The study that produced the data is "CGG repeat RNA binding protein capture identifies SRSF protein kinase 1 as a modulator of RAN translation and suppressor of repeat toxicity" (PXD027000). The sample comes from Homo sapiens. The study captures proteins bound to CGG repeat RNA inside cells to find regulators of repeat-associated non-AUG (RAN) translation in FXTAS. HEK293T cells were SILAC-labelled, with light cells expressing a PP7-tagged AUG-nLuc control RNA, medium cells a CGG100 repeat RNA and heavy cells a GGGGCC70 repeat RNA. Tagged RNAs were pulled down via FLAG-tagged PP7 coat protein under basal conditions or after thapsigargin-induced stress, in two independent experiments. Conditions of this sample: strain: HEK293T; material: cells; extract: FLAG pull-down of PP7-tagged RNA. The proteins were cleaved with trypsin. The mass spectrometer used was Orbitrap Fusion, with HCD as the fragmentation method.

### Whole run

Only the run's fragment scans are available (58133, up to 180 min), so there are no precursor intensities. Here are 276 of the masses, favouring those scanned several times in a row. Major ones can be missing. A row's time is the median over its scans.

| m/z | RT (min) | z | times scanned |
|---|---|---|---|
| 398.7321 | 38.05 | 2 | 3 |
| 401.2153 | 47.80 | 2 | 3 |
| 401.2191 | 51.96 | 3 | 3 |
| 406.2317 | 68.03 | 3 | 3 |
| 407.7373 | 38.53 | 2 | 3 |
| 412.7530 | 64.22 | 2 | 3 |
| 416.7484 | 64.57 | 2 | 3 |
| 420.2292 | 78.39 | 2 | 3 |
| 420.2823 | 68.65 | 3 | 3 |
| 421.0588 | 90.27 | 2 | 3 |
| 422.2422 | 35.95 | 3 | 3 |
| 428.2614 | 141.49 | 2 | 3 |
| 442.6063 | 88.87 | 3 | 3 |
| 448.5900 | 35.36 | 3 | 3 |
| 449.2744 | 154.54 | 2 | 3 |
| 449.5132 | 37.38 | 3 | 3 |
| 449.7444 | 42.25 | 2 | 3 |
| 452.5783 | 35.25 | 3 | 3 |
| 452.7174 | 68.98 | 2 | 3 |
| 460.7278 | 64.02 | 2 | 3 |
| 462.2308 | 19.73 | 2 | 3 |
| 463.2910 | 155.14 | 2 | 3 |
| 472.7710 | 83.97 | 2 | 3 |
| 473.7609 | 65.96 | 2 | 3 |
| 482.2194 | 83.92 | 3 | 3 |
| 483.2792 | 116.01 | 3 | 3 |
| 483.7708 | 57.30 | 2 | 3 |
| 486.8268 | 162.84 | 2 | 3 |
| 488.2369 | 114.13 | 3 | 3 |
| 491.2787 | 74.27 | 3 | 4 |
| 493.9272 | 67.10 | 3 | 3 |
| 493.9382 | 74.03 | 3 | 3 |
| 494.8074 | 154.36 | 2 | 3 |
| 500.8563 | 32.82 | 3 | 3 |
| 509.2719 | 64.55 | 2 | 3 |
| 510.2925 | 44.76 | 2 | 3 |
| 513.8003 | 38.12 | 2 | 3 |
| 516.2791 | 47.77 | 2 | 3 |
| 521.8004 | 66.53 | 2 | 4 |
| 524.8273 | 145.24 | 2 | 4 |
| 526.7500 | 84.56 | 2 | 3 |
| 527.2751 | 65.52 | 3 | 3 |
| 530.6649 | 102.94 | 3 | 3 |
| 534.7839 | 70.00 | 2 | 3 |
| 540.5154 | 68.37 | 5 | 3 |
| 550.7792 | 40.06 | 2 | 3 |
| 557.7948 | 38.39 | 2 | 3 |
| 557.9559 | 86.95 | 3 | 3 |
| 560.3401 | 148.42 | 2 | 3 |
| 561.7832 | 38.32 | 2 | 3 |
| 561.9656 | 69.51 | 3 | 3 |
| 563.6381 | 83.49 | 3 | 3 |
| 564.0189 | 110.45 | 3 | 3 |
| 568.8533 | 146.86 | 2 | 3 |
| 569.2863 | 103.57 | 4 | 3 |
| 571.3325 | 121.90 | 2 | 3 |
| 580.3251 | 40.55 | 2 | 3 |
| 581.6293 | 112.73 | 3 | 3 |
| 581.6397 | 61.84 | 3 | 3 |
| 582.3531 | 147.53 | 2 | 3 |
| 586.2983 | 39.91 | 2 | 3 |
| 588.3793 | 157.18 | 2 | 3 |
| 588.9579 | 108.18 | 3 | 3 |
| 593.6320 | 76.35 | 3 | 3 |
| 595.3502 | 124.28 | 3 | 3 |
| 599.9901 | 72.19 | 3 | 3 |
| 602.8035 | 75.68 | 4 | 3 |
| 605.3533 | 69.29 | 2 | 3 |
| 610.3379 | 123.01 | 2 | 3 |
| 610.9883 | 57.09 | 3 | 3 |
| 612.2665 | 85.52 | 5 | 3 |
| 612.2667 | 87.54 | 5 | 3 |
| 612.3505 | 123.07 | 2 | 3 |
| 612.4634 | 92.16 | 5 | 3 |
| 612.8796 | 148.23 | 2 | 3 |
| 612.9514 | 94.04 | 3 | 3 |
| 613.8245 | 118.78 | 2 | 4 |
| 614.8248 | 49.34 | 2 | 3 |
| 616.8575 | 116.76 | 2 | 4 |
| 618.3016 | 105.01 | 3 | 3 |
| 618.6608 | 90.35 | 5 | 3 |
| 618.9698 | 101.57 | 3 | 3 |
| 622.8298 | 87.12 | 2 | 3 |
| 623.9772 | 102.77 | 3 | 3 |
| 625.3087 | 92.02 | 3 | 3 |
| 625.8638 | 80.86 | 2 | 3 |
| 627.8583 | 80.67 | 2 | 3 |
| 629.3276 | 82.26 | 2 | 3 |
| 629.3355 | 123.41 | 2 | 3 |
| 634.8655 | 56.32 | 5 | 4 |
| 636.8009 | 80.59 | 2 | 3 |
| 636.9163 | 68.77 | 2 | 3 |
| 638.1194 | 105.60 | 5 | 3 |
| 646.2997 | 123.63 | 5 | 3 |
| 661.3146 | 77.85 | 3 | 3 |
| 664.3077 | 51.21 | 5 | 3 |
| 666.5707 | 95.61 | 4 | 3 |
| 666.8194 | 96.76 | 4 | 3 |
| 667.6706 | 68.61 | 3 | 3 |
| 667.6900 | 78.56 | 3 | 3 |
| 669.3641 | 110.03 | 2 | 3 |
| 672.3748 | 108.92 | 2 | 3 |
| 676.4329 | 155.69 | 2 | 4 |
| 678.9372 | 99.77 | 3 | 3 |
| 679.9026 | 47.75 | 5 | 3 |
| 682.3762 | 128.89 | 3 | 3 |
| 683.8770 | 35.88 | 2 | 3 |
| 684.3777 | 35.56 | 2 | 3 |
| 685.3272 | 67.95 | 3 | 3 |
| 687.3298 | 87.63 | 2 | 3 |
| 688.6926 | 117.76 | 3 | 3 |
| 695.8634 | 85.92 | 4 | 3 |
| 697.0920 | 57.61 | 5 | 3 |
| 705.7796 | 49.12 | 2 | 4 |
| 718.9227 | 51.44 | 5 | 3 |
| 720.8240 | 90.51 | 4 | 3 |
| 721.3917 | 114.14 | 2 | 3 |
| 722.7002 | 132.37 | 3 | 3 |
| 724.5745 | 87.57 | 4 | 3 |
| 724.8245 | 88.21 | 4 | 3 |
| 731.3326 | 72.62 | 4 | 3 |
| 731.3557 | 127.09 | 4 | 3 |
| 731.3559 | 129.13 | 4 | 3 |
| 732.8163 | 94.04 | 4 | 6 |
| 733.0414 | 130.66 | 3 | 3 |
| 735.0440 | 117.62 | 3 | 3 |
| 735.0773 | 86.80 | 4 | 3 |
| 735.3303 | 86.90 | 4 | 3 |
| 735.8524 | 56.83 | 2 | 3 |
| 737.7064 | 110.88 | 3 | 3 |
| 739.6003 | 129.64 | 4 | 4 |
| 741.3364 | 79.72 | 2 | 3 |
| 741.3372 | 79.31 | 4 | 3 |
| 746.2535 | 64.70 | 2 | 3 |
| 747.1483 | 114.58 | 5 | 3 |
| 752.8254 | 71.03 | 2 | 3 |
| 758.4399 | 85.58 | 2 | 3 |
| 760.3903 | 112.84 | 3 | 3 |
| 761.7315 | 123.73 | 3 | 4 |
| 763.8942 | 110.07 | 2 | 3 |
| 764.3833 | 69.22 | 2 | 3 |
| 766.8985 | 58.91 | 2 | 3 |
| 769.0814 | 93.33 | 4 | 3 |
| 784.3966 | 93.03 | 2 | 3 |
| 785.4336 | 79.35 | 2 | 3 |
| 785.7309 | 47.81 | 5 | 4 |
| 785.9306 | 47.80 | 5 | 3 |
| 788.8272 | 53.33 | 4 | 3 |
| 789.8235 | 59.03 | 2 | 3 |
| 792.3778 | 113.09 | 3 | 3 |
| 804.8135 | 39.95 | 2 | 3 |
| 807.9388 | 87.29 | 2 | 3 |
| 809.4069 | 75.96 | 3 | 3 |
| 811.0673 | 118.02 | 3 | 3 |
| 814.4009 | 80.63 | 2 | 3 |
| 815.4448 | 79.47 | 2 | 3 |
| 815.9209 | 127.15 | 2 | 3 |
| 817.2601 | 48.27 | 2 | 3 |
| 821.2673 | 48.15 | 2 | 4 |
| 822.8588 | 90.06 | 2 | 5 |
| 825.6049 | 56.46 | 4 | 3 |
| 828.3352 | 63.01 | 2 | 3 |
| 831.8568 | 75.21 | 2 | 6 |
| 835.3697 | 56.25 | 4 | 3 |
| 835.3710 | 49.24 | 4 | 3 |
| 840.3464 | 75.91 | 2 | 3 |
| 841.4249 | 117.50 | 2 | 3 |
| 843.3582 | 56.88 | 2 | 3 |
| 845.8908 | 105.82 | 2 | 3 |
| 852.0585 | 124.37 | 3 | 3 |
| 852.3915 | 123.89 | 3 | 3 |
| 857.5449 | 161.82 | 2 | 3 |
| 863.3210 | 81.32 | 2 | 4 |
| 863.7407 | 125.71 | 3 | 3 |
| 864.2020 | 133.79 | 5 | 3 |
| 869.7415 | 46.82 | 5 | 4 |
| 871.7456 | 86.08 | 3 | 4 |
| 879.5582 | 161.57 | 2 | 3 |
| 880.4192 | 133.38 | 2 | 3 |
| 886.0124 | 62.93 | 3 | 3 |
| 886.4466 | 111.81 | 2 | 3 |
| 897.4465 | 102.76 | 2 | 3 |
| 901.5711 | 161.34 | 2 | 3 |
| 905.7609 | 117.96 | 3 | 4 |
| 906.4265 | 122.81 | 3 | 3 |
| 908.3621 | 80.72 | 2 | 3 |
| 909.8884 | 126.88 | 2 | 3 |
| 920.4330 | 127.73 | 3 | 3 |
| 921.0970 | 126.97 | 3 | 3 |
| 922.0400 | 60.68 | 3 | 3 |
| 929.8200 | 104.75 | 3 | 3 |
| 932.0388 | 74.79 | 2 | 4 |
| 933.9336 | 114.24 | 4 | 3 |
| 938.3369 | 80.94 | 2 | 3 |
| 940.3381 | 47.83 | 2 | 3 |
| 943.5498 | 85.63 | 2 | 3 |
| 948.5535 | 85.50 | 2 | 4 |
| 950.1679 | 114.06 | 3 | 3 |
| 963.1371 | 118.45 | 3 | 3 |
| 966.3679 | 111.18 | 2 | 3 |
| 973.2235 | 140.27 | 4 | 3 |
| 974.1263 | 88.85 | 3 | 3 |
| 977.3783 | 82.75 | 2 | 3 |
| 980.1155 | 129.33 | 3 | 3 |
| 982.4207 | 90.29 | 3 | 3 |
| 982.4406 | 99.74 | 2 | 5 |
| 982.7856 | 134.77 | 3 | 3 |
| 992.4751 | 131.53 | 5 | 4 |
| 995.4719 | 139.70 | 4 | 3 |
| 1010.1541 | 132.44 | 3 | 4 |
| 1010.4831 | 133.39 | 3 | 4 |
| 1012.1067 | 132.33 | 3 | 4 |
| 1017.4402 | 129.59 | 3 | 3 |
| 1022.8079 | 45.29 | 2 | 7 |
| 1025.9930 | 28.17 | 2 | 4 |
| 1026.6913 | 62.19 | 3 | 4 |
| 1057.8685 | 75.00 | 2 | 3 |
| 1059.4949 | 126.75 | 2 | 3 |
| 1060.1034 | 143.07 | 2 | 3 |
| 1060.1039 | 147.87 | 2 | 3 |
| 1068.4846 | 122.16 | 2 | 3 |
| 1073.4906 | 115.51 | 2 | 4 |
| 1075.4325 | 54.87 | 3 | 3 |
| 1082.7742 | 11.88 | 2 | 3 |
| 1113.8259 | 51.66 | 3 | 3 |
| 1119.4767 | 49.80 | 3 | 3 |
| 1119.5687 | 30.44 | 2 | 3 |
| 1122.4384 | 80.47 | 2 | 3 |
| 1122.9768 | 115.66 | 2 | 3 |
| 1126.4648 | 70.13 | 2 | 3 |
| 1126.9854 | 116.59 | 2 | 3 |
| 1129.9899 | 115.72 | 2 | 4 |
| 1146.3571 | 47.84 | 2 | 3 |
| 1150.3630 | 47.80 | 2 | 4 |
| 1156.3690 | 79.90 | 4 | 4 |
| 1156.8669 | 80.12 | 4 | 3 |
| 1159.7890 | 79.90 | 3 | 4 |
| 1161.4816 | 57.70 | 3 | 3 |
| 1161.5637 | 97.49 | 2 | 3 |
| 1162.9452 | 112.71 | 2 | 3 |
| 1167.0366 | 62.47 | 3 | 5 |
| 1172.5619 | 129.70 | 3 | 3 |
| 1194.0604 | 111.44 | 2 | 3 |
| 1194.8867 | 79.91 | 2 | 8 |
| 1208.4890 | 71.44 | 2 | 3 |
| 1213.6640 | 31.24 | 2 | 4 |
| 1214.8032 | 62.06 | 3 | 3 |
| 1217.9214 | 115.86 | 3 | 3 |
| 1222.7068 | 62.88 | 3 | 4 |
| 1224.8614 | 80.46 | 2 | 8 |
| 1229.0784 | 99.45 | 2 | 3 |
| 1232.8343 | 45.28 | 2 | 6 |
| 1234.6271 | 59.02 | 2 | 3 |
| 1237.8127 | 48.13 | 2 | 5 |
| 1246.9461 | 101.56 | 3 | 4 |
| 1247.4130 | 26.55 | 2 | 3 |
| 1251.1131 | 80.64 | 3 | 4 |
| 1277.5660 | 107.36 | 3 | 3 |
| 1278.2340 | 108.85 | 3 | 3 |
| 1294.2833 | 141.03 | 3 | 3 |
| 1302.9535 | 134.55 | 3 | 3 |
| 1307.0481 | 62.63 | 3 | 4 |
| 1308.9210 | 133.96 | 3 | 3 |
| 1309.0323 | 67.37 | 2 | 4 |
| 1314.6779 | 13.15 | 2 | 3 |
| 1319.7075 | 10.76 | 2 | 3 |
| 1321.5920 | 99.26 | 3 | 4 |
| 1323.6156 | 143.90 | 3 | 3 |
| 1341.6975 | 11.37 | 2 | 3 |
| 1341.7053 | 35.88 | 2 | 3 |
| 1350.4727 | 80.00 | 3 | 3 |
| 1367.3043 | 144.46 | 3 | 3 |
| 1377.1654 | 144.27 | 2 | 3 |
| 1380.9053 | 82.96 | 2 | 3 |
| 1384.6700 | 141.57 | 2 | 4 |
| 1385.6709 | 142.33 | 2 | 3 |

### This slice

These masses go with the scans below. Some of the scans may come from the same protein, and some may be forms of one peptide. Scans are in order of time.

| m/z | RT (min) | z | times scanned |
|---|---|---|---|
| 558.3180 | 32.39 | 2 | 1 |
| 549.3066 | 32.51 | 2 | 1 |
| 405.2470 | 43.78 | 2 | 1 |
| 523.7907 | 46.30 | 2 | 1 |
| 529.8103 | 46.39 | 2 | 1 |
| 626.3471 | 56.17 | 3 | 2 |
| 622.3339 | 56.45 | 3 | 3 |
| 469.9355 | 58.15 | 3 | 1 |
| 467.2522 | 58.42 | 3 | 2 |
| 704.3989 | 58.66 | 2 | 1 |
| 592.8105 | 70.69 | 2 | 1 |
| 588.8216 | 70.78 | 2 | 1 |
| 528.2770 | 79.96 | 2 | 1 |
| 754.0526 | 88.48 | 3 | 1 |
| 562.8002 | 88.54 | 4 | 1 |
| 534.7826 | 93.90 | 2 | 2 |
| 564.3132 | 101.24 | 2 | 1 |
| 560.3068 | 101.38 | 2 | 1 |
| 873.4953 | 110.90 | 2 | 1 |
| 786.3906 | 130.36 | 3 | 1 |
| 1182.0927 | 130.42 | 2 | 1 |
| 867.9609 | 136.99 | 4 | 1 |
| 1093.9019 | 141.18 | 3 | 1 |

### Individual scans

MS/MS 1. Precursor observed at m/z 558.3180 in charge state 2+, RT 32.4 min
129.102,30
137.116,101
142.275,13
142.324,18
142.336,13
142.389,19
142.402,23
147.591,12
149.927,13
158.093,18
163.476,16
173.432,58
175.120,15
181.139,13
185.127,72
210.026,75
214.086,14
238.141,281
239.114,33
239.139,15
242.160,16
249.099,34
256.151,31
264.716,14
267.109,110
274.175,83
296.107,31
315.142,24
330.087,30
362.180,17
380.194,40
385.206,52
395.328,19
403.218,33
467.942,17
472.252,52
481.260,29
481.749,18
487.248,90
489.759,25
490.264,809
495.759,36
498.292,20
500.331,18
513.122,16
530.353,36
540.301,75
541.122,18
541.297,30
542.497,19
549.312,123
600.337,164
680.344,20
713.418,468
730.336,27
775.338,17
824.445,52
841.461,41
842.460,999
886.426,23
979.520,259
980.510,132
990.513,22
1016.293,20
Assigned peaks:
m/z 185.127: y1
m/z 487.248: y4
m/z 600.337: y5
m/z 713.418: y6
m/z 842.460: y7
m/z 979.520: y8
m/z 490.264: y8²⁺
m/z 274.175: b2
m/z 403.218: b3
m/z 824.445: y7-H2O
m/z 481.260: y8-H2O²⁺
m/z 481.749: y8-NH3²⁺
m/z 385.206: b3-H2O
m/z 498.292: b4-H2O
m/z 549.312: precursor-H2O²⁺
m/z 239.114: internal HE-CO
m/z 249.099: internal HE-H2O
m/z 267.109: internal HE
m/z 362.180: internal HEL-H2O
m/z 380.194: internal HEL
Peptide matches:
1. K(+8.01)HELLNSTR(+10.01) - high

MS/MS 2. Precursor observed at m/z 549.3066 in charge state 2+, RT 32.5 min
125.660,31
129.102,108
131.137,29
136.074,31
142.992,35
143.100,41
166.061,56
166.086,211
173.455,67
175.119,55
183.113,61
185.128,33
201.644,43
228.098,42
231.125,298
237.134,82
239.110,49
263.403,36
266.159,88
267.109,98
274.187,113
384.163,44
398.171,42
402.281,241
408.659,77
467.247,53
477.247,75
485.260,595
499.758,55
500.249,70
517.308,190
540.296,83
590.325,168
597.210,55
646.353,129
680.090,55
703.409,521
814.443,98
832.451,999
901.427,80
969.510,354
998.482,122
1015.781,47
Assigned peaks:
m/z 175.119: y1
m/z 590.325: y5
m/z 703.409: y6
m/z 832.451: y7
m/z 969.510: y8
m/z 485.260: y8²⁺
m/z 266.159: b2
m/z 814.443: y7-H2O
m/z 540.296: precursor-H2O²⁺
m/z 267.109: internal HE
Peptide matches:
1. KHELLNSTR - high

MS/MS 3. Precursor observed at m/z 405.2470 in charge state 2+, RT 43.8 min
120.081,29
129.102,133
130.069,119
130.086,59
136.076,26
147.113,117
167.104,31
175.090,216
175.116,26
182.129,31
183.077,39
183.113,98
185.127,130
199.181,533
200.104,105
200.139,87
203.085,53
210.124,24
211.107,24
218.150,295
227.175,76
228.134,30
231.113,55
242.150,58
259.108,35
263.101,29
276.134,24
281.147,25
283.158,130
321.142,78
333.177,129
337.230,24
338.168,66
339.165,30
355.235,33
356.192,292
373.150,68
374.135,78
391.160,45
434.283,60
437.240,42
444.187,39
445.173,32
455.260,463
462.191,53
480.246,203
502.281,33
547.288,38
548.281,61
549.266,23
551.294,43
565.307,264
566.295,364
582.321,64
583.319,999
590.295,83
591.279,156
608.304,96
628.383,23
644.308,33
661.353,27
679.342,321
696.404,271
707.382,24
Assigned peaks:
m/z 185.127: y1
m/z 356.192: y3
m/z 455.260: y4
m/z 228.134: y4²⁺
m/z 583.319: y5
m/z 696.404: y6
m/z 227.175: b2
m/z 355.235: b3
m/z 339.165: y3-NH3
m/z 566.295: y5-NH3
m/z 199.181: a2
m/z 242.150: internal IQ
Peptide matches:
1. IIQVGNR(+10.01) - high

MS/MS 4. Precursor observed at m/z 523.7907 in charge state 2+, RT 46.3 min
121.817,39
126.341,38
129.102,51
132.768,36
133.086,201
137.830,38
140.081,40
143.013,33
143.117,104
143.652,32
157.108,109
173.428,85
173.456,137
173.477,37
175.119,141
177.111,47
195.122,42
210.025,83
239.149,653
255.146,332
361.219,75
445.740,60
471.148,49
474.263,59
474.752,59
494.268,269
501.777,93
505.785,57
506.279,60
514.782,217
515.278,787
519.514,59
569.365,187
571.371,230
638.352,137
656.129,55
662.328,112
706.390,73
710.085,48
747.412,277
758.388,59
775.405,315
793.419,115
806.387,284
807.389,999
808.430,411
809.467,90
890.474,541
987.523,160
Assigned peaks:
m/z 175.119: y1
m/z 706.390: y6
m/z 793.419: y7
m/z 890.474: y8
m/z 445.740: y8²⁺
m/z 662.328: b6
m/z 775.405: b7
m/z 157.108: y1-H2O
m/z 255.146: y2-NH3
m/z 758.388: b7-NH3
m/z 747.412: a7
m/z 514.782: precursor-H2O²⁺
m/z 515.278: precursor-NH3²⁺
Peptide matches:
1. RPSTYGIPR - high

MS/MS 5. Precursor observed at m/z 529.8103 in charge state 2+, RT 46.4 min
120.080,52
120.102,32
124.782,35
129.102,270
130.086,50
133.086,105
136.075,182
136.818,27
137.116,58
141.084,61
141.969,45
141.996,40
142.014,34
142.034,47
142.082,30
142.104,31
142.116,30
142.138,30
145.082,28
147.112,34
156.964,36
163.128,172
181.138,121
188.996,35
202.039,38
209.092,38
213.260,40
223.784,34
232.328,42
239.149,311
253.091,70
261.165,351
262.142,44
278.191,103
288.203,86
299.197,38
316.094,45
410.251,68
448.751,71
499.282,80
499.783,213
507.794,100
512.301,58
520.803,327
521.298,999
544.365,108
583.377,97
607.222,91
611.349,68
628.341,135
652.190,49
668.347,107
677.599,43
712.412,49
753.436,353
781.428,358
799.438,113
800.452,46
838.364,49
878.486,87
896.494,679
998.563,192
Assigned peaks:
m/z 181.138: y1
m/z 278.191: y2
m/z 712.412: y6
m/z 799.438: y7
m/z 896.494: y8
m/z 448.751: y8²⁺
m/z 668.347: b6
m/z 781.428: b7
m/z 878.486: b8
m/z 163.128: y1-H2O
m/z 261.165: y2-NH3
m/z 753.436: a7
m/z 520.803: precursor-H2O²⁺
m/z 521.298: precursor-NH3²⁺
m/z 136.075: Y immonium
Peptide matches:
1. R(+6.02)PSTYGIPR(+6.02) - high

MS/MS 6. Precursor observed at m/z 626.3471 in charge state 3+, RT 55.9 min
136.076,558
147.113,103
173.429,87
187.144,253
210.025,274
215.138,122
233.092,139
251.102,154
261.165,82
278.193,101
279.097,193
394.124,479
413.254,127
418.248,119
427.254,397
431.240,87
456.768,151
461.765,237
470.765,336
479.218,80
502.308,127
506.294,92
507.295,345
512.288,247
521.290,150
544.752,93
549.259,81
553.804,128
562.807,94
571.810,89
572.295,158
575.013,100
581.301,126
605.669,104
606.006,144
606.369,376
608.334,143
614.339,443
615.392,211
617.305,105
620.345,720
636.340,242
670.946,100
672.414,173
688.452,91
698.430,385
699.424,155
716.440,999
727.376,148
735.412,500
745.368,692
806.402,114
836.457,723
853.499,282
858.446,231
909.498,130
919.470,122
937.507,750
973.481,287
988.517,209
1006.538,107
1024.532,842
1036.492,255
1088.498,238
Assigned peaks:
m/z 278.193: y2
m/z 507.295: y4
m/z 606.369: y5
m/z 735.412: y6
m/z 836.457: y7
m/z 937.507: y8
m/z 1024.532: y9
m/z 581.301: y10²⁺
m/z 502.308: b4
m/z 615.392: b5
m/z 716.440: b6
m/z 853.499: b7
m/z 427.254: b7²⁺
m/z 470.765: b8²⁺
m/z 521.290: b9²⁺
m/z 571.810: b10²⁺
m/z 636.340: b11²⁺
m/z 261.165: y2-NH3
m/z 1006.538: y9-H2O
m/z 572.295: y10-H2O²⁺
m/z 698.430: b6-H2O
m/z 699.424: b6-NH3
m/z 418.248: b7-H2O²⁺
m/z 461.765: b8-H2O²⁺
m/z 512.288: b9-H2O²⁺
m/z 562.807: b10-H2O²⁺
m/z 727.376: b13-H2O²⁺
m/z 620.345: precursor-H2O³⁺
m/z 187.144: internal LT-CO
m/z 215.138: internal LT
Peptide matches:
1. R(+6.02)PELLTHSTTEVTQPR(+6.02) - high

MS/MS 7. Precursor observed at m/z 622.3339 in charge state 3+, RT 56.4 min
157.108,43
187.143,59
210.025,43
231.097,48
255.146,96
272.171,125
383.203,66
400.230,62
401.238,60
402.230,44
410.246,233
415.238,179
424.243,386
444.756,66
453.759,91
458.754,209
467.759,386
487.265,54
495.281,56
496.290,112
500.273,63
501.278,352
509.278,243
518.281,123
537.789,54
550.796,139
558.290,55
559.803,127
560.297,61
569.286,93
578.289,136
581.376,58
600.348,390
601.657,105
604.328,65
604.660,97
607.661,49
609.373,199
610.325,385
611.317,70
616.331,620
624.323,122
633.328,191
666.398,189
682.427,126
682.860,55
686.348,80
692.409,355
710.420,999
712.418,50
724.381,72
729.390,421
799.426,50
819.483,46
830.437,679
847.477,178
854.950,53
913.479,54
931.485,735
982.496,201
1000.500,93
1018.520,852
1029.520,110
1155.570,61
Assigned peaks:
m/z 272.171: y2
m/z 400.230: y3
m/z 501.278: y4
m/z 600.348: y5
m/z 729.390: y6
m/z 830.437: y7
m/z 931.485: y8
m/z 1018.520: y9
m/z 1155.570: y10
m/z 578.289: y10²⁺
m/z 854.950: y15²⁺
m/z 383.203: b3
m/z 496.290: b4
m/z 609.373: b5
m/z 710.420: b6
m/z 847.477: b7
m/z 424.243: b7²⁺
m/z 467.759: b8²⁺
m/z 518.281: b9²⁺
m/z 633.328: b11²⁺
m/z 682.860: b12²⁺
m/z 157.108: y1-H2O
m/z 255.146: y2-NH3
m/z 913.479: y8-H2O
m/z 1000.500: y9-H2O
m/z 569.286: y10-H2O²⁺
m/z 692.409: b6-H2O
m/z 415.238: b7-H2O²⁺
m/z 458.754: b8-H2O²⁺
m/z 509.278: b9-H2O²⁺
m/z 559.803: b10-H2O²⁺
m/z 560.297: b10-NH3²⁺
m/z 624.323: b11-H2O²⁺
m/z 724.381: b13-H2O²⁺
m/z 581.376: a5
m/z 682.427: a6
m/z 819.483: a7
m/z 616.331: precursor-H2O³⁺
m/z 231.097: internal TE
Peptide matches:
1. RPELLTHSTTEVTQPR - high

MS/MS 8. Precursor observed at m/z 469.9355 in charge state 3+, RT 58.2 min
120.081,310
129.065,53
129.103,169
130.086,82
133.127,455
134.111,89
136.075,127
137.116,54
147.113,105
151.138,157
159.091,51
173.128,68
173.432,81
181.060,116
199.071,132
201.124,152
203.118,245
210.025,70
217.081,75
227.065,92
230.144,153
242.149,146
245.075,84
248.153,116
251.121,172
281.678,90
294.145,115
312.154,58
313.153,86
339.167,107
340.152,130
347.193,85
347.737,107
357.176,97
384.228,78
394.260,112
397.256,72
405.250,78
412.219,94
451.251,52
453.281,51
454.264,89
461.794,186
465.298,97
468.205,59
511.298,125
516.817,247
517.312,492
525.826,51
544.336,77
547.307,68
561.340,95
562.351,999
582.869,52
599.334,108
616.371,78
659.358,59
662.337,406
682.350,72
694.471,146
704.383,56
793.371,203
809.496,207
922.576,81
Assigned peaks:
m/z 151.138: y1
m/z 394.260: y4
m/z 465.298: y5
m/z 562.351: y6
m/z 281.678: y6²⁺
m/z 694.471: y7
m/z 347.737: y7²⁺
m/z 809.496: y8
m/z 405.250: y8²⁺
m/z 922.576: y9
m/z 461.794: y9²⁺
m/z 525.826: y10²⁺
m/z 245.075: b2
m/z 133.127: y1-H2O
m/z 134.111: y1-NH3
m/z 544.336: y6-H2O
m/z 453.281: y9-NH3²⁺
m/z 516.817: y10-H2O²⁺
m/z 517.312: y10-NH3²⁺
m/z 227.065: b2-H2O
m/z 340.152: b3-H2O
m/z 468.205: b4-H2O
m/z 217.081: a2
m/z 242.149: internal LQ
m/z 248.153: internal DK(+4.03)
m/z 313.153: internal PASG
m/z 357.176: internal DLQ
m/z 412.219: internal PASGV
Peptide matches:
1. EDLQLDK(+4.03)PASGVK(+4.03) - high

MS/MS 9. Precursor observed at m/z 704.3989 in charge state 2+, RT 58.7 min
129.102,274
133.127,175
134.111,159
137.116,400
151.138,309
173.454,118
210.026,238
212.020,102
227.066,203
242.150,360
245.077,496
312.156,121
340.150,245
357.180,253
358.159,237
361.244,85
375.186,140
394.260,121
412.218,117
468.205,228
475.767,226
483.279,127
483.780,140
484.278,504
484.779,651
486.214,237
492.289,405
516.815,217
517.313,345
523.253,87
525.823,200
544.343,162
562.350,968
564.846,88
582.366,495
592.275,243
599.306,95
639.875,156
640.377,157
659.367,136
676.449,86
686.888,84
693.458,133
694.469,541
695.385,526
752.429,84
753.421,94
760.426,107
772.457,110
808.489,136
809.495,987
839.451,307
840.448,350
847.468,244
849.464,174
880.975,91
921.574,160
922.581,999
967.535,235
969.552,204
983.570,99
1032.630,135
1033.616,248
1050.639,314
Same neutral mass as scan 8, in a different charge state. Shared peaks include that scan's b2, y1, y4, y6, y7, y8, y9 and y10²⁺.
Assigned peaks:
m/z 151.138: y1
m/z 394.260: y4
m/z 562.350: y6
m/z 694.469: y7
m/z 809.495: y8
m/z 922.581: y9
m/z 1050.639: y10
m/z 525.823: y10²⁺
m/z 582.366: y11²⁺
m/z 639.875: y12²⁺
m/z 245.077: b2
m/z 358.159: b3
m/z 486.214: b4
m/z 599.306: b5
m/z 133.127: y1-H2O
m/z 134.111: y1-NH3
m/z 544.343: y6-H2O
m/z 1032.630: y10-H2O
m/z 1033.616: y10-NH3
m/z 516.815: y10-H2O²⁺
m/z 517.313: y10-NH3²⁺
m/z 227.066: b2-H2O
m/z 340.150: b3-H2O
m/z 468.205: b4-H2O
m/z 242.150: internal LQ
m/z 357.180: internal DLQ
m/z 412.218: internal PASGV
m/z 640.377: y12²⁺ 13C
Peptide matches:
1. EDLQLDK(+4.03)PASGVK(+4.03) - high

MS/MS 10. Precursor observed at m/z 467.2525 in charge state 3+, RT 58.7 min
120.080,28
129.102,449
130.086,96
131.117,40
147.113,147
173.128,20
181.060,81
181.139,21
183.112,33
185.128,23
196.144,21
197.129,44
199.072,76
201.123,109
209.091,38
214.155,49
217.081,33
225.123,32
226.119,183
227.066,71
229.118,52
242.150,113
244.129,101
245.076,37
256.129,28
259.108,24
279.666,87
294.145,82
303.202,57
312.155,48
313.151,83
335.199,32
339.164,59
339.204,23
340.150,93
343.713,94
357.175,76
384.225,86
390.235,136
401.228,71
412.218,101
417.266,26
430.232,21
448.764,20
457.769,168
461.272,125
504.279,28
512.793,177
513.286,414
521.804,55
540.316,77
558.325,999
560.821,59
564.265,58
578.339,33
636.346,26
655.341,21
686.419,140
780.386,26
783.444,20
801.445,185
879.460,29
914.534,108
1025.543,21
Relative to scan 9, the neutral mass is about 8.05 Da lighter. Recurring here: that scan's b2. Moved by the same mass, divided by the ion's charge: scan 9's y7 to 686.419, y8 to 801.445, y9 to 914.534, y10²⁺ to 521.804, y11²⁺ to 578.339.
Assigned peaks:
m/z 147.113: y1
m/z 303.202: y3
m/z 390.235: y4
m/z 461.272: y5
m/z 558.325: y6
m/z 279.666: y6²⁺
m/z 686.419: y7
m/z 343.713: y7²⁺
m/z 801.445: y8
m/z 401.228: y8²⁺
m/z 914.534: y9
m/z 457.769: y9²⁺
m/z 521.804: y10²⁺
m/z 578.339: y11²⁺
m/z 245.076: b2
m/z 129.102: y1-H2O
m/z 130.086: y1-NH3
m/z 540.316: y6-H2O
m/z 335.199: y7-NH3²⁺
m/z 783.444: y8-H2O
m/z 448.764: y9-H2O²⁺
m/z 512.793: y10-H2O²⁺
m/z 513.286: y10-NH3²⁺
m/z 227.066: b2-H2O
m/z 340.150: b3-H2O
m/z 217.081: a2
m/z 201.123: internal DL-CO
m/z 214.155: internal LQ-CO
m/z 229.118: internal DL
m/z 242.150: internal LQ
m/z 244.129: internal DK
m/z 256.129: internal PAS
m/z 313.151: internal PASG
m/z 357.175: internal DLQ
m/z 384.225: internal KPAS
m/z 412.218: internal DKPA
Peptide matches:
1. EDLQLDKPASGVK - high

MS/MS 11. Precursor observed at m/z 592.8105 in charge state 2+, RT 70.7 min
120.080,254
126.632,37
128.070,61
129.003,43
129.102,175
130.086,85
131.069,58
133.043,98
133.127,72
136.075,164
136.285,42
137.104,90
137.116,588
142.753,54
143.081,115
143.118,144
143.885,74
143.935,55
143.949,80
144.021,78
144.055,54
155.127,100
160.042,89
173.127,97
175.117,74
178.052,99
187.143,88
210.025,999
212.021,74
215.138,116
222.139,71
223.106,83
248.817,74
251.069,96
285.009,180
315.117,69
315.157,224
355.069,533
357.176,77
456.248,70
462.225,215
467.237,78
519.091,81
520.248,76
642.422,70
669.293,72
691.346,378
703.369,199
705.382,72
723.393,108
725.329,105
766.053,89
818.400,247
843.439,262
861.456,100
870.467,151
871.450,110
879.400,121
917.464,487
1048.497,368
Assigned peaks:
m/z 155.127: y1
m/z 315.157: y2
m/z 462.225: y3
m/z 703.369: y5
m/z 818.400: y6
m/z 917.464: y7
m/z 1048.497: y8
m/z 723.393: b6
m/z 870.467: b7
m/z 137.116: y1-H2O
m/z 705.382: b6-H2O
m/z 357.176: internal DQL
m/z 456.248: internal VDQL
m/z 120.080: F immonium
m/z 133.043: C(cam) immonium
Peptide matches:
1. K(+8.01)MVDQLFC(+57.02)K(+8.01) - high

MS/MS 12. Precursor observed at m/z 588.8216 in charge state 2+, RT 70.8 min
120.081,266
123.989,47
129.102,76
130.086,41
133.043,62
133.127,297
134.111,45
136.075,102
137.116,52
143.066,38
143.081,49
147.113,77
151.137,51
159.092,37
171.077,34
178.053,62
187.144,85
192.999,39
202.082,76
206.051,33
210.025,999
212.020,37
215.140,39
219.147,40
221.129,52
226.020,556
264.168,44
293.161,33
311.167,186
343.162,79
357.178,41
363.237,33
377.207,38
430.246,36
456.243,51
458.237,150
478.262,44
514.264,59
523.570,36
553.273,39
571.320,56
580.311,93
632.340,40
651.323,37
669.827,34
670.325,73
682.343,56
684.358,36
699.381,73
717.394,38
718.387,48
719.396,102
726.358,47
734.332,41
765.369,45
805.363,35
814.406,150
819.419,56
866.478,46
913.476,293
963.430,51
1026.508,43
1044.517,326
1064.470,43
Assigned peaks:
m/z 151.137: y1
m/z 311.167: y2
m/z 458.237: y3
m/z 571.320: y4
m/z 699.381: y5
m/z 814.406: y6
m/z 913.476: y7
m/z 1044.517: y8
m/z 264.168: b2
m/z 363.237: b3
m/z 478.262: b4
m/z 719.396: b6
m/z 866.478: b7
m/z 1026.508: b8
m/z 133.127: y1-H2O
m/z 134.111: y1-NH3
m/z 682.343: y5-NH3
m/z 580.311: precursor-NH3²⁺
m/z 343.162: internal VDQ
m/z 357.178: internal DQL
m/z 456.243: internal VDQL
m/z 120.081: F immonium
m/z 133.043: C(cam) immonium
Peptide matches:
1. K(+4.03)MVDQLFC(+57.02)K(+4.03) - high

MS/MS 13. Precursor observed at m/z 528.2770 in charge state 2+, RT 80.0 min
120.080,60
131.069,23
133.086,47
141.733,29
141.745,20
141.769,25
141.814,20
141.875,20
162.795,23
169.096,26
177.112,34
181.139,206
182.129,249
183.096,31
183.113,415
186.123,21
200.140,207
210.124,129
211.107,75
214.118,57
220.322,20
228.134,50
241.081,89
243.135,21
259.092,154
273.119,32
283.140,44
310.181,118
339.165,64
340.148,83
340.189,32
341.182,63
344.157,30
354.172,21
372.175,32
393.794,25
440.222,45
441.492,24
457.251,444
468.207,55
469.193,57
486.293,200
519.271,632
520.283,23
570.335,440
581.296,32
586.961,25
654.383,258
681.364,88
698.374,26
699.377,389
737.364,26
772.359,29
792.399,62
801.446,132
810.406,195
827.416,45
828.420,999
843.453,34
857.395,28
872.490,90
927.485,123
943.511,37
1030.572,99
Assigned peaks:
m/z 181.139: y1
m/z 310.181: y2
m/z 457.251: y3
m/z 570.335: y4
m/z 699.377: y5
m/z 828.420: y6
m/z 927.485: y7
m/z 228.134: b2
m/z 440.222: y3-NH3
m/z 681.364: y5-H2O
m/z 810.406: y6-H2O
m/z 210.124: b2-H2O
m/z 211.107: b2-NH3
m/z 339.165: b3-H2O
m/z 340.148: b3-NH3
m/z 468.207: b4-H2O
m/z 469.193: b4-NH3
m/z 581.296: b5-H2O
m/z 857.395: b7-H2O
m/z 200.140: a2
m/z 519.271: precursor-H2O²⁺
m/z 241.081: internal EE-H2O
m/z 243.135: internal EL
m/z 259.092: internal EE
m/z 372.175: internal EEL
m/z 120.080: F immonium
Peptide matches:
1. QVEELFER(+6.02) - high

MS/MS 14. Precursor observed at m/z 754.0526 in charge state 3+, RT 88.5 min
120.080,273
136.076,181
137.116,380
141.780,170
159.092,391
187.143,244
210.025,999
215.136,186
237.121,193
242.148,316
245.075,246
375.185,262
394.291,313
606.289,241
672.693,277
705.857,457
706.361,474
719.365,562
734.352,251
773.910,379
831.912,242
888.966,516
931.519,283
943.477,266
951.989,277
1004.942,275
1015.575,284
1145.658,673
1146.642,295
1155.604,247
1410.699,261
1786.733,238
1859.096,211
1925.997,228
Compared with scan 10, this peptide measures about 860.40 Da heavier. Shared peaks include that scan's b2. Shifted by that mass, divided by the ion's charge: that scan's y7²⁺ to 773.910 (y13²⁺ here), y10²⁺ to 951.989 (y16²⁺ here).
Assigned peaks:
m/z 734.352: y5
m/z 1155.604: y9
m/z 1410.699: y12
m/z 705.857: y12²⁺
m/z 773.910: y13²⁺
m/z 951.989: y16²⁺
m/z 672.693: y17³⁺
m/z 245.075: b2
m/z 943.477: y16-NH3²⁺
m/z 136.076: Y immonium
m/z 159.092: W immonium
m/z 706.361: y12²⁺ 13C
Peptide matches:
1. EDLQLDK(+8.01)PASGVK(+8.01)EEWYAR(+10.01) - fairly high

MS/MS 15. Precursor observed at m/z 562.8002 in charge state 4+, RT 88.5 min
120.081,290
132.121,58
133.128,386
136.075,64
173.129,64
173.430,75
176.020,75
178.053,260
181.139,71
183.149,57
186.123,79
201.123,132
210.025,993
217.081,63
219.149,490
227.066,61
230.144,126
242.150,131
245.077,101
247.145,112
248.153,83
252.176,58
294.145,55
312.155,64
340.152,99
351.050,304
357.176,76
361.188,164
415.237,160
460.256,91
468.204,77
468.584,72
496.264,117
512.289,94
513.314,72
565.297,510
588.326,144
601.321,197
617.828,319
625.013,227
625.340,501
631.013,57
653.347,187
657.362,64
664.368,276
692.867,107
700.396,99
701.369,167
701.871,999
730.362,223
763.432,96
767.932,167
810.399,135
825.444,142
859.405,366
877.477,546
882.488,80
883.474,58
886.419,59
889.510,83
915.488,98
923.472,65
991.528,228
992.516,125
Against scan 8, this peptide measures about 840.39 Da heavier. Recurring here: that scan's b2. Shifted by that mass, divided by the ion's charge: scan 8's y1 to 991.528 (y7 here), y6²⁺ to 701.871 (y12²⁺ here), y7²⁺ to 767.932 (y13²⁺ here), y8²⁺ to 825.444 (y14²⁺ here).
Assigned peaks:
m/z 181.139: y1
m/z 252.176: y2
m/z 415.237: y3
m/z 601.321: y4
m/z 730.362: y5
m/z 859.405: y6
m/z 991.528: y7
m/z 496.264: y7²⁺
m/z 617.828: y10²⁺
m/z 653.347: y11²⁺
m/z 701.871: y12²⁺
m/z 767.932: y13²⁺
m/z 512.289: y13³⁺
m/z 825.444: y14²⁺
m/z 588.326: y15³⁺
m/z 631.013: y16³⁺
m/z 245.077: b2
m/z 692.867: y12-H2O²⁺
m/z 227.066: b2-H2O
m/z 340.152: b3-H2O
m/z 468.204: b4-H2O
m/z 217.081: a2
m/z 242.150: internal LQ
m/z 248.153: internal DK(+4.03)
m/z 357.176: internal DLQ
m/z 136.075: Y immonium
Peptide matches:
1. EDLQLDK(+4.03)PASGVK(+4.03)EEWYAR(+6.02) - high

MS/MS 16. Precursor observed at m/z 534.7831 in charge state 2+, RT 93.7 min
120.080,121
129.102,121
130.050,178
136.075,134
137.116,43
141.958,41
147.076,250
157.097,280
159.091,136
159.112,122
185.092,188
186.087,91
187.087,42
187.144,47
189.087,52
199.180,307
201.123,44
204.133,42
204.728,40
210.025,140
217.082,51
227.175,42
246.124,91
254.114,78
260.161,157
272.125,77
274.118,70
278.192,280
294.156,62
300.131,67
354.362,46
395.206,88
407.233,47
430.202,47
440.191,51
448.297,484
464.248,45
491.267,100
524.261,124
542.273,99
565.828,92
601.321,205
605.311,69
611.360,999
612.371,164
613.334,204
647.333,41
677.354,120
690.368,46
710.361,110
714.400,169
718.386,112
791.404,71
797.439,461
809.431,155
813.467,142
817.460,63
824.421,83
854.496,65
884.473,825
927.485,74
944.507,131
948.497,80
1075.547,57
Assigned peaks:
m/z 278.192: y2
m/z 448.297: y4
m/z 611.360: y5
m/z 797.439: y6
m/z 884.473: y7
m/z 491.267: y8²⁺
m/z 185.092: b2
m/z 272.125: b3
m/z 254.114: b3-H2O
m/z 440.191: b4-H2O
m/z 157.097: a2
m/z 246.124: internal SW-CO
m/z 274.118: internal SW
m/z 136.075: Y immonium
m/z 159.091: W immonium
Peptide matches:
1. SPSWYGIPR(+6.02) - high

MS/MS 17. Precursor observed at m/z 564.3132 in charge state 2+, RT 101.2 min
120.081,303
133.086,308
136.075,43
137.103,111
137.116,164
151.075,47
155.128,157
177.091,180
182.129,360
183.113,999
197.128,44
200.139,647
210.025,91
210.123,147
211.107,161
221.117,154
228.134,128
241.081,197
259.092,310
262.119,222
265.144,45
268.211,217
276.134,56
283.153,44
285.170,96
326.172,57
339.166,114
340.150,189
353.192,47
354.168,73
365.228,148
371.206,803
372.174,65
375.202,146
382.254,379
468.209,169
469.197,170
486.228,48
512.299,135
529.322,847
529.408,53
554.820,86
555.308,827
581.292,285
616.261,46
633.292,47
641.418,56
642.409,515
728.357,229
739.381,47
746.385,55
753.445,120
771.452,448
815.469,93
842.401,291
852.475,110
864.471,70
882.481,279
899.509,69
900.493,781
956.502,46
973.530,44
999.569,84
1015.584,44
Assigned peaks:
m/z 155.128: y1
m/z 268.211: y2
m/z 382.254: y3
m/z 529.322: y4
m/z 642.409: y5
m/z 771.452: y6
m/z 900.493: y7
m/z 999.569: y8
m/z 228.134: b2
m/z 486.228: b4
m/z 746.385: b6
m/z 137.116: y1-H2O
m/z 365.228: y3-NH3
m/z 512.299: y4-NH3
m/z 753.445: y6-H2O
m/z 882.481: y7-H2O
m/z 210.123: b2-H2O
m/z 211.107: b2-NH3
m/z 339.166: b3-H2O
m/z 340.150: b3-NH3
m/z 468.209: b4-H2O
m/z 469.197: b4-NH3
m/z 581.292: b5-H2O
m/z 728.357: b6-H2O
m/z 842.401: b7-H2O
m/z 200.139: a2
m/z 555.308: precursor-H2O²⁺
m/z 241.081: internal EE-H2O
m/z 259.092: internal EE
m/z 262.119: internal FN
m/z 375.202: internal IFN
m/z 120.081: F immonium
Peptide matches:
1. QVEEIFNLK(+8.01) - high

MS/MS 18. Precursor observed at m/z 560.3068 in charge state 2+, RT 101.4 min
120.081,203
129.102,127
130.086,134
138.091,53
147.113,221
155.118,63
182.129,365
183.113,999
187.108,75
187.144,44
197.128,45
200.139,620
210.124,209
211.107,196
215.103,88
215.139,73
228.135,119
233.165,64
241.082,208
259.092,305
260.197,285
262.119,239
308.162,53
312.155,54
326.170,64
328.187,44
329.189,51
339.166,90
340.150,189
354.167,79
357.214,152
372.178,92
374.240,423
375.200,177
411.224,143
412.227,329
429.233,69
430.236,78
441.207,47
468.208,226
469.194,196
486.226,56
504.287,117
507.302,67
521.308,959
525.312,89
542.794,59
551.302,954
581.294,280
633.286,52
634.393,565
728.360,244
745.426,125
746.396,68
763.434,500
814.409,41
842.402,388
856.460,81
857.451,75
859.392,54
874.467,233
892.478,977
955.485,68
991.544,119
Relative to scan 17, the neutral mass is about 8.01 Da lighter. Shared peaks include scan 17's b2. Shifted by that mass: scan 17's y1 to 147.113, y2 to 260.197, y3 to 374.240, y4 to 521.308, y5 to 634.393.
Assigned peaks:
m/z 147.113: y1
m/z 260.197: y2
m/z 374.240: y3
m/z 521.308: y4
m/z 634.393: y5
m/z 763.434: y6
m/z 892.478: y7
m/z 991.544: y8
m/z 228.135: b2
m/z 129.102: y1-H2O
m/z 130.086: y1-NH3
m/z 357.214: y3-NH3
m/z 745.426: y6-H2O
m/z 874.467: y7-H2O
m/z 210.124: b2-H2O
m/z 211.107: b2-NH3
m/z 339.166: b3-H2O
m/z 340.150: b3-NH3
m/z 468.208: b4-H2O
m/z 469.194: b4-NH3
m/z 581.294: b5-H2O
m/z 728.360: b6-H2O
m/z 842.402: b7-H2O
m/z 955.485: b8-H2O
m/z 200.139: a2
m/z 551.302: precursor-H2O²⁺
m/z 241.082: internal EE-H2O
m/z 259.092: internal EE
m/z 262.119: internal FN
m/z 354.167: internal EEI-H2O
m/z 372.178: internal EEI
m/z 375.200: internal IFN
m/z 120.081: F immonium
Peptide matches:
1. QVEEIFNLK - high

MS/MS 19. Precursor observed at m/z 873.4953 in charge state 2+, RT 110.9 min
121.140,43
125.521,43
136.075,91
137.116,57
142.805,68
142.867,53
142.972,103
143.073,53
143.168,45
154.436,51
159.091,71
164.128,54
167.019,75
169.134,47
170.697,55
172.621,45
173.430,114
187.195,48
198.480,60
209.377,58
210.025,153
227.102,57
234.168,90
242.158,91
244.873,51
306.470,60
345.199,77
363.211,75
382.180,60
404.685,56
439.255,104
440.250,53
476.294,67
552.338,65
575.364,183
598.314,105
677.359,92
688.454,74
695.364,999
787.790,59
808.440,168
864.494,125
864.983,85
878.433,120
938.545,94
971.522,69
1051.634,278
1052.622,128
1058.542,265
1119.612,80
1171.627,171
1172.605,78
Assigned peaks:
m/z 242.158: y2
m/z 598.314: y6
m/z 695.364: y7
m/z 808.440: y8
m/z 971.522: y9
m/z 1058.542: y10
m/z 1171.627: y11
m/z 234.168: b2
m/z 363.211: b3
m/z 476.294: b4
m/z 575.364: b5
m/z 688.454: b6
m/z 938.545: b8
m/z 1051.634: b9
m/z 137.116: y1-H2O
m/z 677.359: y7-H2O
m/z 345.199: b3-H2O
m/z 864.494: precursor-H2O²⁺
m/z 864.983: precursor-NH3²⁺
m/z 227.102: internal PE
m/z 439.255: internal PELV
m/z 552.338: internal PELVI
m/z 136.075: Y immonium
Peptide matches:
1. K(+8.01)PELVISYLPPGMASK(+8.01) - high

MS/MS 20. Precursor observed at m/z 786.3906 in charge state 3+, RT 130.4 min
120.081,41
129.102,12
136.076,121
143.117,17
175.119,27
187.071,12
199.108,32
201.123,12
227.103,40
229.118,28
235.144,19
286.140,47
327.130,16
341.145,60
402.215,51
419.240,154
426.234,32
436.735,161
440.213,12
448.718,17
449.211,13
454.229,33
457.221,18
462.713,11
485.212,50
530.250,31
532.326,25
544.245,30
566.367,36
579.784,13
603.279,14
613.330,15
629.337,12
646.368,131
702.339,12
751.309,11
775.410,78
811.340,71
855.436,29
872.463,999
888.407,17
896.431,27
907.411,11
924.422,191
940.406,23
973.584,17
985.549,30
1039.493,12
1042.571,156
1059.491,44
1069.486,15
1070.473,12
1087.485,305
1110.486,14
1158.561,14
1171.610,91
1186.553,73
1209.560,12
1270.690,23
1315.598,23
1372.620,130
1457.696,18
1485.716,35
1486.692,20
Assigned peaks:
m/z 175.119: y1
m/z 419.240: y3
m/z 532.326: y4
m/z 646.368: y5
m/z 775.410: y6
m/z 872.463: y7
m/z 436.735: y7²⁺
m/z 985.549: y8
m/z 1042.571: y9
m/z 1171.610: y10
m/z 1270.690: y11
m/z 485.212: b4
m/z 811.340: b7
m/z 924.422: b8
m/z 462.713: b8²⁺
m/z 1087.485: b9
m/z 544.245: b9²⁺
m/z 1186.553: b10
m/z 1315.598: b11
m/z 1372.620: b12
m/z 1485.716: b13
m/z 402.215: y3-NH3
m/z 629.337: y5-NH3
m/z 855.436: y7-NH3
m/z 457.221: a4
m/z 896.431: a8
m/z 1059.491: a9
m/z 1158.561: a10
m/z 187.071: internal EG
m/z 199.108: internal PE-CO
m/z 201.123: internal DL-CO
m/z 227.103: internal PE
m/z 229.118: internal DL
m/z 286.140: internal VEG
m/z 327.130: internal PND
m/z 341.145: internal PEN
m/z 440.213: internal PNDL
m/z 454.229: internal LPEN
m/z 603.279: internal PNDLY
m/z 120.081: F immonium
m/z 136.076: Y immonium
Peptide matches:
1. FEAHPNDLYVEGLPENIPFR - high

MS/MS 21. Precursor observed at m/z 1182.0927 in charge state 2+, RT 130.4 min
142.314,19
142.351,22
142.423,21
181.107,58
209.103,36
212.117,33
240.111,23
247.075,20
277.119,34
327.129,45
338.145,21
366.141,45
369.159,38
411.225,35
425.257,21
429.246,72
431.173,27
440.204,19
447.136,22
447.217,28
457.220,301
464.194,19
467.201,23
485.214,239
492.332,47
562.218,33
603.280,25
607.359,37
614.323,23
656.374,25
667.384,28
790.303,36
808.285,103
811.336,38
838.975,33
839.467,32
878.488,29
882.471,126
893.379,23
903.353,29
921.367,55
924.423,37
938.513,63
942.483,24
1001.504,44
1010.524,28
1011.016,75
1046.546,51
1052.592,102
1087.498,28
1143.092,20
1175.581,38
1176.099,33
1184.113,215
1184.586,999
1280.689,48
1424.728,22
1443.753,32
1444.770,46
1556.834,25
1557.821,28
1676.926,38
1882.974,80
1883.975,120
Relative to scan 20, the neutral mass is about 6.02 Da heavier. The peaks in common include that scan's b4, b7, b8 and b9. Shifted by that mass: scan 20's y3 to 425.257, y7 to 878.488.
Assigned peaks:
m/z 425.257: y3
m/z 878.488: y7
m/z 277.119: b2
m/z 485.214: b4
m/z 811.336: b7
m/z 924.423: b8
m/z 1087.498: b9
m/z 882.471: y15-H2O²⁺
m/z 467.201: b4-H2O
m/z 457.220: a4
Peptide matches:
1. FEAHPNDLYVEGLPENIPFR(+6.02) - low

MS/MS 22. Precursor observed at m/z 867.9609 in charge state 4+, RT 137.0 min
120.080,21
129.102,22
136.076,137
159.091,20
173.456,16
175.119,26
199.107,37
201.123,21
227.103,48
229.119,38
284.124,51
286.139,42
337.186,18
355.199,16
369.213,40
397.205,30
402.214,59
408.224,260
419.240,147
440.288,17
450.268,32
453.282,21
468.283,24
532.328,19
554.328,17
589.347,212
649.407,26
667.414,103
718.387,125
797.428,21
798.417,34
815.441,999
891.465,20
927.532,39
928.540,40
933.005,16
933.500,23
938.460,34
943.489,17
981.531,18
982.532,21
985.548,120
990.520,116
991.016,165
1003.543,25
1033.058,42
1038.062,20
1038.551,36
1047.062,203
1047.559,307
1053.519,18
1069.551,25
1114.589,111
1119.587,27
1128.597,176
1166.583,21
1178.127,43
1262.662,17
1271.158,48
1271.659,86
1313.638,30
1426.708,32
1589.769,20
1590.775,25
Assigned peaks:
m/z 175.119: y1
m/z 419.240: y3
m/z 532.328: y4
m/z 589.347: y5
m/z 718.387: y6
m/z 815.441: y7
m/z 408.224: y7²⁺
m/z 928.540: y8
m/z 985.548: y9
m/z 1114.589: y10
m/z 1166.583: y20²⁺
m/z 1271.659: y22²⁺
m/z 453.282: b5
m/z 554.328: b6
m/z 667.414: b7
m/z 927.532: b9
m/z 933.005: b17²⁺
m/z 990.520: b18²⁺
m/z 1047.062: b19²⁺
m/z 1128.597: b20²⁺
m/z 1178.127: b21²⁺
m/z 1271.158: b23²⁺
m/z 402.214: y3-NH3
m/z 797.428: y7-H2O
m/z 798.417: y7-NH3
m/z 120.080: b3-H2O²⁺
m/z 337.186: b4-NH3
m/z 649.407: b7-H2O
m/z 1038.062: b19-H2O²⁺
m/z 1038.551: b19-NH3²⁺
m/z 1119.587: b20-H2O²⁺
m/z 1262.662: b23-NH3²⁺
m/z 199.107: internal PE-CO
m/z 201.123: internal VT
m/z 227.103: internal PE
m/z 229.119: internal VE
m/z 284.124: internal PEG
m/z 286.139: internal VEG
m/z 355.199: internal GPVT
m/z 136.076: Y immonium
m/z 933.500: b17²⁺ 13C
m/z 991.016: b18²⁺ 13C
m/z 1047.559: b19²⁺ 13C
Peptide matches:
1. AKGPVTIPYPLFQSHVEDLYVEGLPEGIPFR - high

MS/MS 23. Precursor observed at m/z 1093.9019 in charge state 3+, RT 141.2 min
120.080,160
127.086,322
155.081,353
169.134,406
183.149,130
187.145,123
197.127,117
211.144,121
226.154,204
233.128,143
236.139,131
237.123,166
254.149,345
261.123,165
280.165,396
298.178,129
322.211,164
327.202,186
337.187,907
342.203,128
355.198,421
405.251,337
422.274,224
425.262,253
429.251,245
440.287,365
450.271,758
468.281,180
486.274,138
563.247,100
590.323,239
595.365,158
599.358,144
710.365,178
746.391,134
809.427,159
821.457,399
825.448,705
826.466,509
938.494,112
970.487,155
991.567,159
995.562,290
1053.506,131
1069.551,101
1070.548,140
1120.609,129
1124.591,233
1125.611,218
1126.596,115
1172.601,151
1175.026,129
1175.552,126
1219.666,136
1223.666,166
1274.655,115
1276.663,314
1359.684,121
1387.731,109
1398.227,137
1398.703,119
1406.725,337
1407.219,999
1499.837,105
Assigned peaks:
m/z 429.251: y3
m/z 599.358: y5
m/z 995.562: y9
m/z 1124.591: y10
m/z 1223.666: y11
m/z 1499.837: y13
m/z 1406.725: y24²⁺
m/z 155.081: b2
m/z 254.149: b3
m/z 355.198: b4
m/z 468.281: b5
m/z 825.448: b8
m/z 1276.663: b23²⁺
m/z 1398.227: y24-NH3²⁺
m/z 236.139: b3-H2O
m/z 337.187: b4-H2O
m/z 450.271: b5-H2O
m/z 710.365: b13-H2O²⁺
m/z 938.494: b17-H2O²⁺
m/z 1069.551: b19-H2O²⁺
m/z 127.086: a2
m/z 226.154: a3
m/z 327.202: a4
m/z 440.287: a5
m/z 169.134: internal PV-CO
m/z 183.149: internal IP-CO
m/z 197.127: internal PV
m/z 211.144: internal IP
m/z 233.128: internal PY-CO
m/z 261.123: internal PY
m/z 280.165: internal PVT-H2O
m/z 298.178: internal PVT
m/z 486.274: internal PLFQ
m/z 746.391: internal PYPLFQ
m/z 120.080: F immonium
m/z 1407.219: y24²⁺ 13C
Peptide matches:
1. GPVTIPYPLFQSHVEDLYVEGLPEGIPFR(+10.01) - fairly high

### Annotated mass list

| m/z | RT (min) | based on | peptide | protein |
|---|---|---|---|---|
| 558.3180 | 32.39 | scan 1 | K(+8.01)HELLNSTR(+10.01) | GTF2I |
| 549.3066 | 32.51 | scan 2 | KHELLNSTR | GTF2I |
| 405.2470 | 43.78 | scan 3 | IIQVGNR(+10.01) | GTF2I (or a close relative) |
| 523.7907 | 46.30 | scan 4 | RPSTYGIPR | GTF2I |
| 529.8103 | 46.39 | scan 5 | R(+6.02)PSTYGIPR(+6.02) | GTF2I |
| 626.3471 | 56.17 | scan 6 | R(+6.02)PELLTHSTTEVTQPR(+6.02) | GTF2I |
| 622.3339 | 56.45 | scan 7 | RPELLTHSTTEVTQPR | GTF2I |
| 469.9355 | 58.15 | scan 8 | EDLQLDK(+4.03)PASGVK(+4.03) | GTF2I |
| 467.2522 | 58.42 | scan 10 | EDLQLDKPASGVK | GTF2I |
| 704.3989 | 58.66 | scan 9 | EDLQLDK(+4.03)PASGVK(+4.03) | GTF2I |
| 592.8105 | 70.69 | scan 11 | K(+8.01)MVDQLFC(+57.02)K(+8.01) | GTF2I |
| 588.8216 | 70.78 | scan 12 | K(+4.03)MVDQLFC(+57.02)K(+4.03) | GTF2I |
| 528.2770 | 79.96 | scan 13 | QVEELFER(+6.02) | GTF2I |
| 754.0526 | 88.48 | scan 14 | EDLQLDK(+8.01)PASGVK(+8.01)EEWYAR(+10.01) | GTF2I |
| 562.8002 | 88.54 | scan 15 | EDLQLDK(+4.03)PASGVK(+4.03)EEWYAR(+6.02) | GTF2I |
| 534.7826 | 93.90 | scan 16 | SPSWYGIPR(+6.02) | GTF2I |
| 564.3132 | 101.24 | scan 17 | QVEEIFNLK(+8.01) | GTF2I |
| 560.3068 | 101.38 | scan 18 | QVEEIFNLK | GTF2I |
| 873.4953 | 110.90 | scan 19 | K(+8.01)PELVISYLPPGMASK(+8.01) | GTF2I |
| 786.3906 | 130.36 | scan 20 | FEAHPNDLYVEGLPENIPFR | GTF2I |
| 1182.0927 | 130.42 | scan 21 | FEAHPNDLYVEGLPENIPFR(+6.02) (uncertain) | GTF2I, if the peptide is right |
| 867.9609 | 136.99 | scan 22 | AKGPVTIPYPLFQSHVEDLYVEGLPEGIPFR | GTF2I |
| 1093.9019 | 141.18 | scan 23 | GPVTIPYPLFQSHVEDLYVEGLPEGIPFR(+10.01) | GTF2I |

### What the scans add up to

- Scans 1, 2, 3, 4, 5, 6, 7, 8, 9, 10, 11, 12, 13, 14, 15, 16, 17, 18, 19, 20, 22 and 23: 14 peptides of General transcription factor II-I (GTF2I, P78347). These scans cover residues 364-371, 379-418, 435-462, 468-476, 495-523, 527-533, 540-555, 574-582 and 645-660 of its 998 residues. 1 of the peptides could also come from a close relative. Scan 21 may belong here too.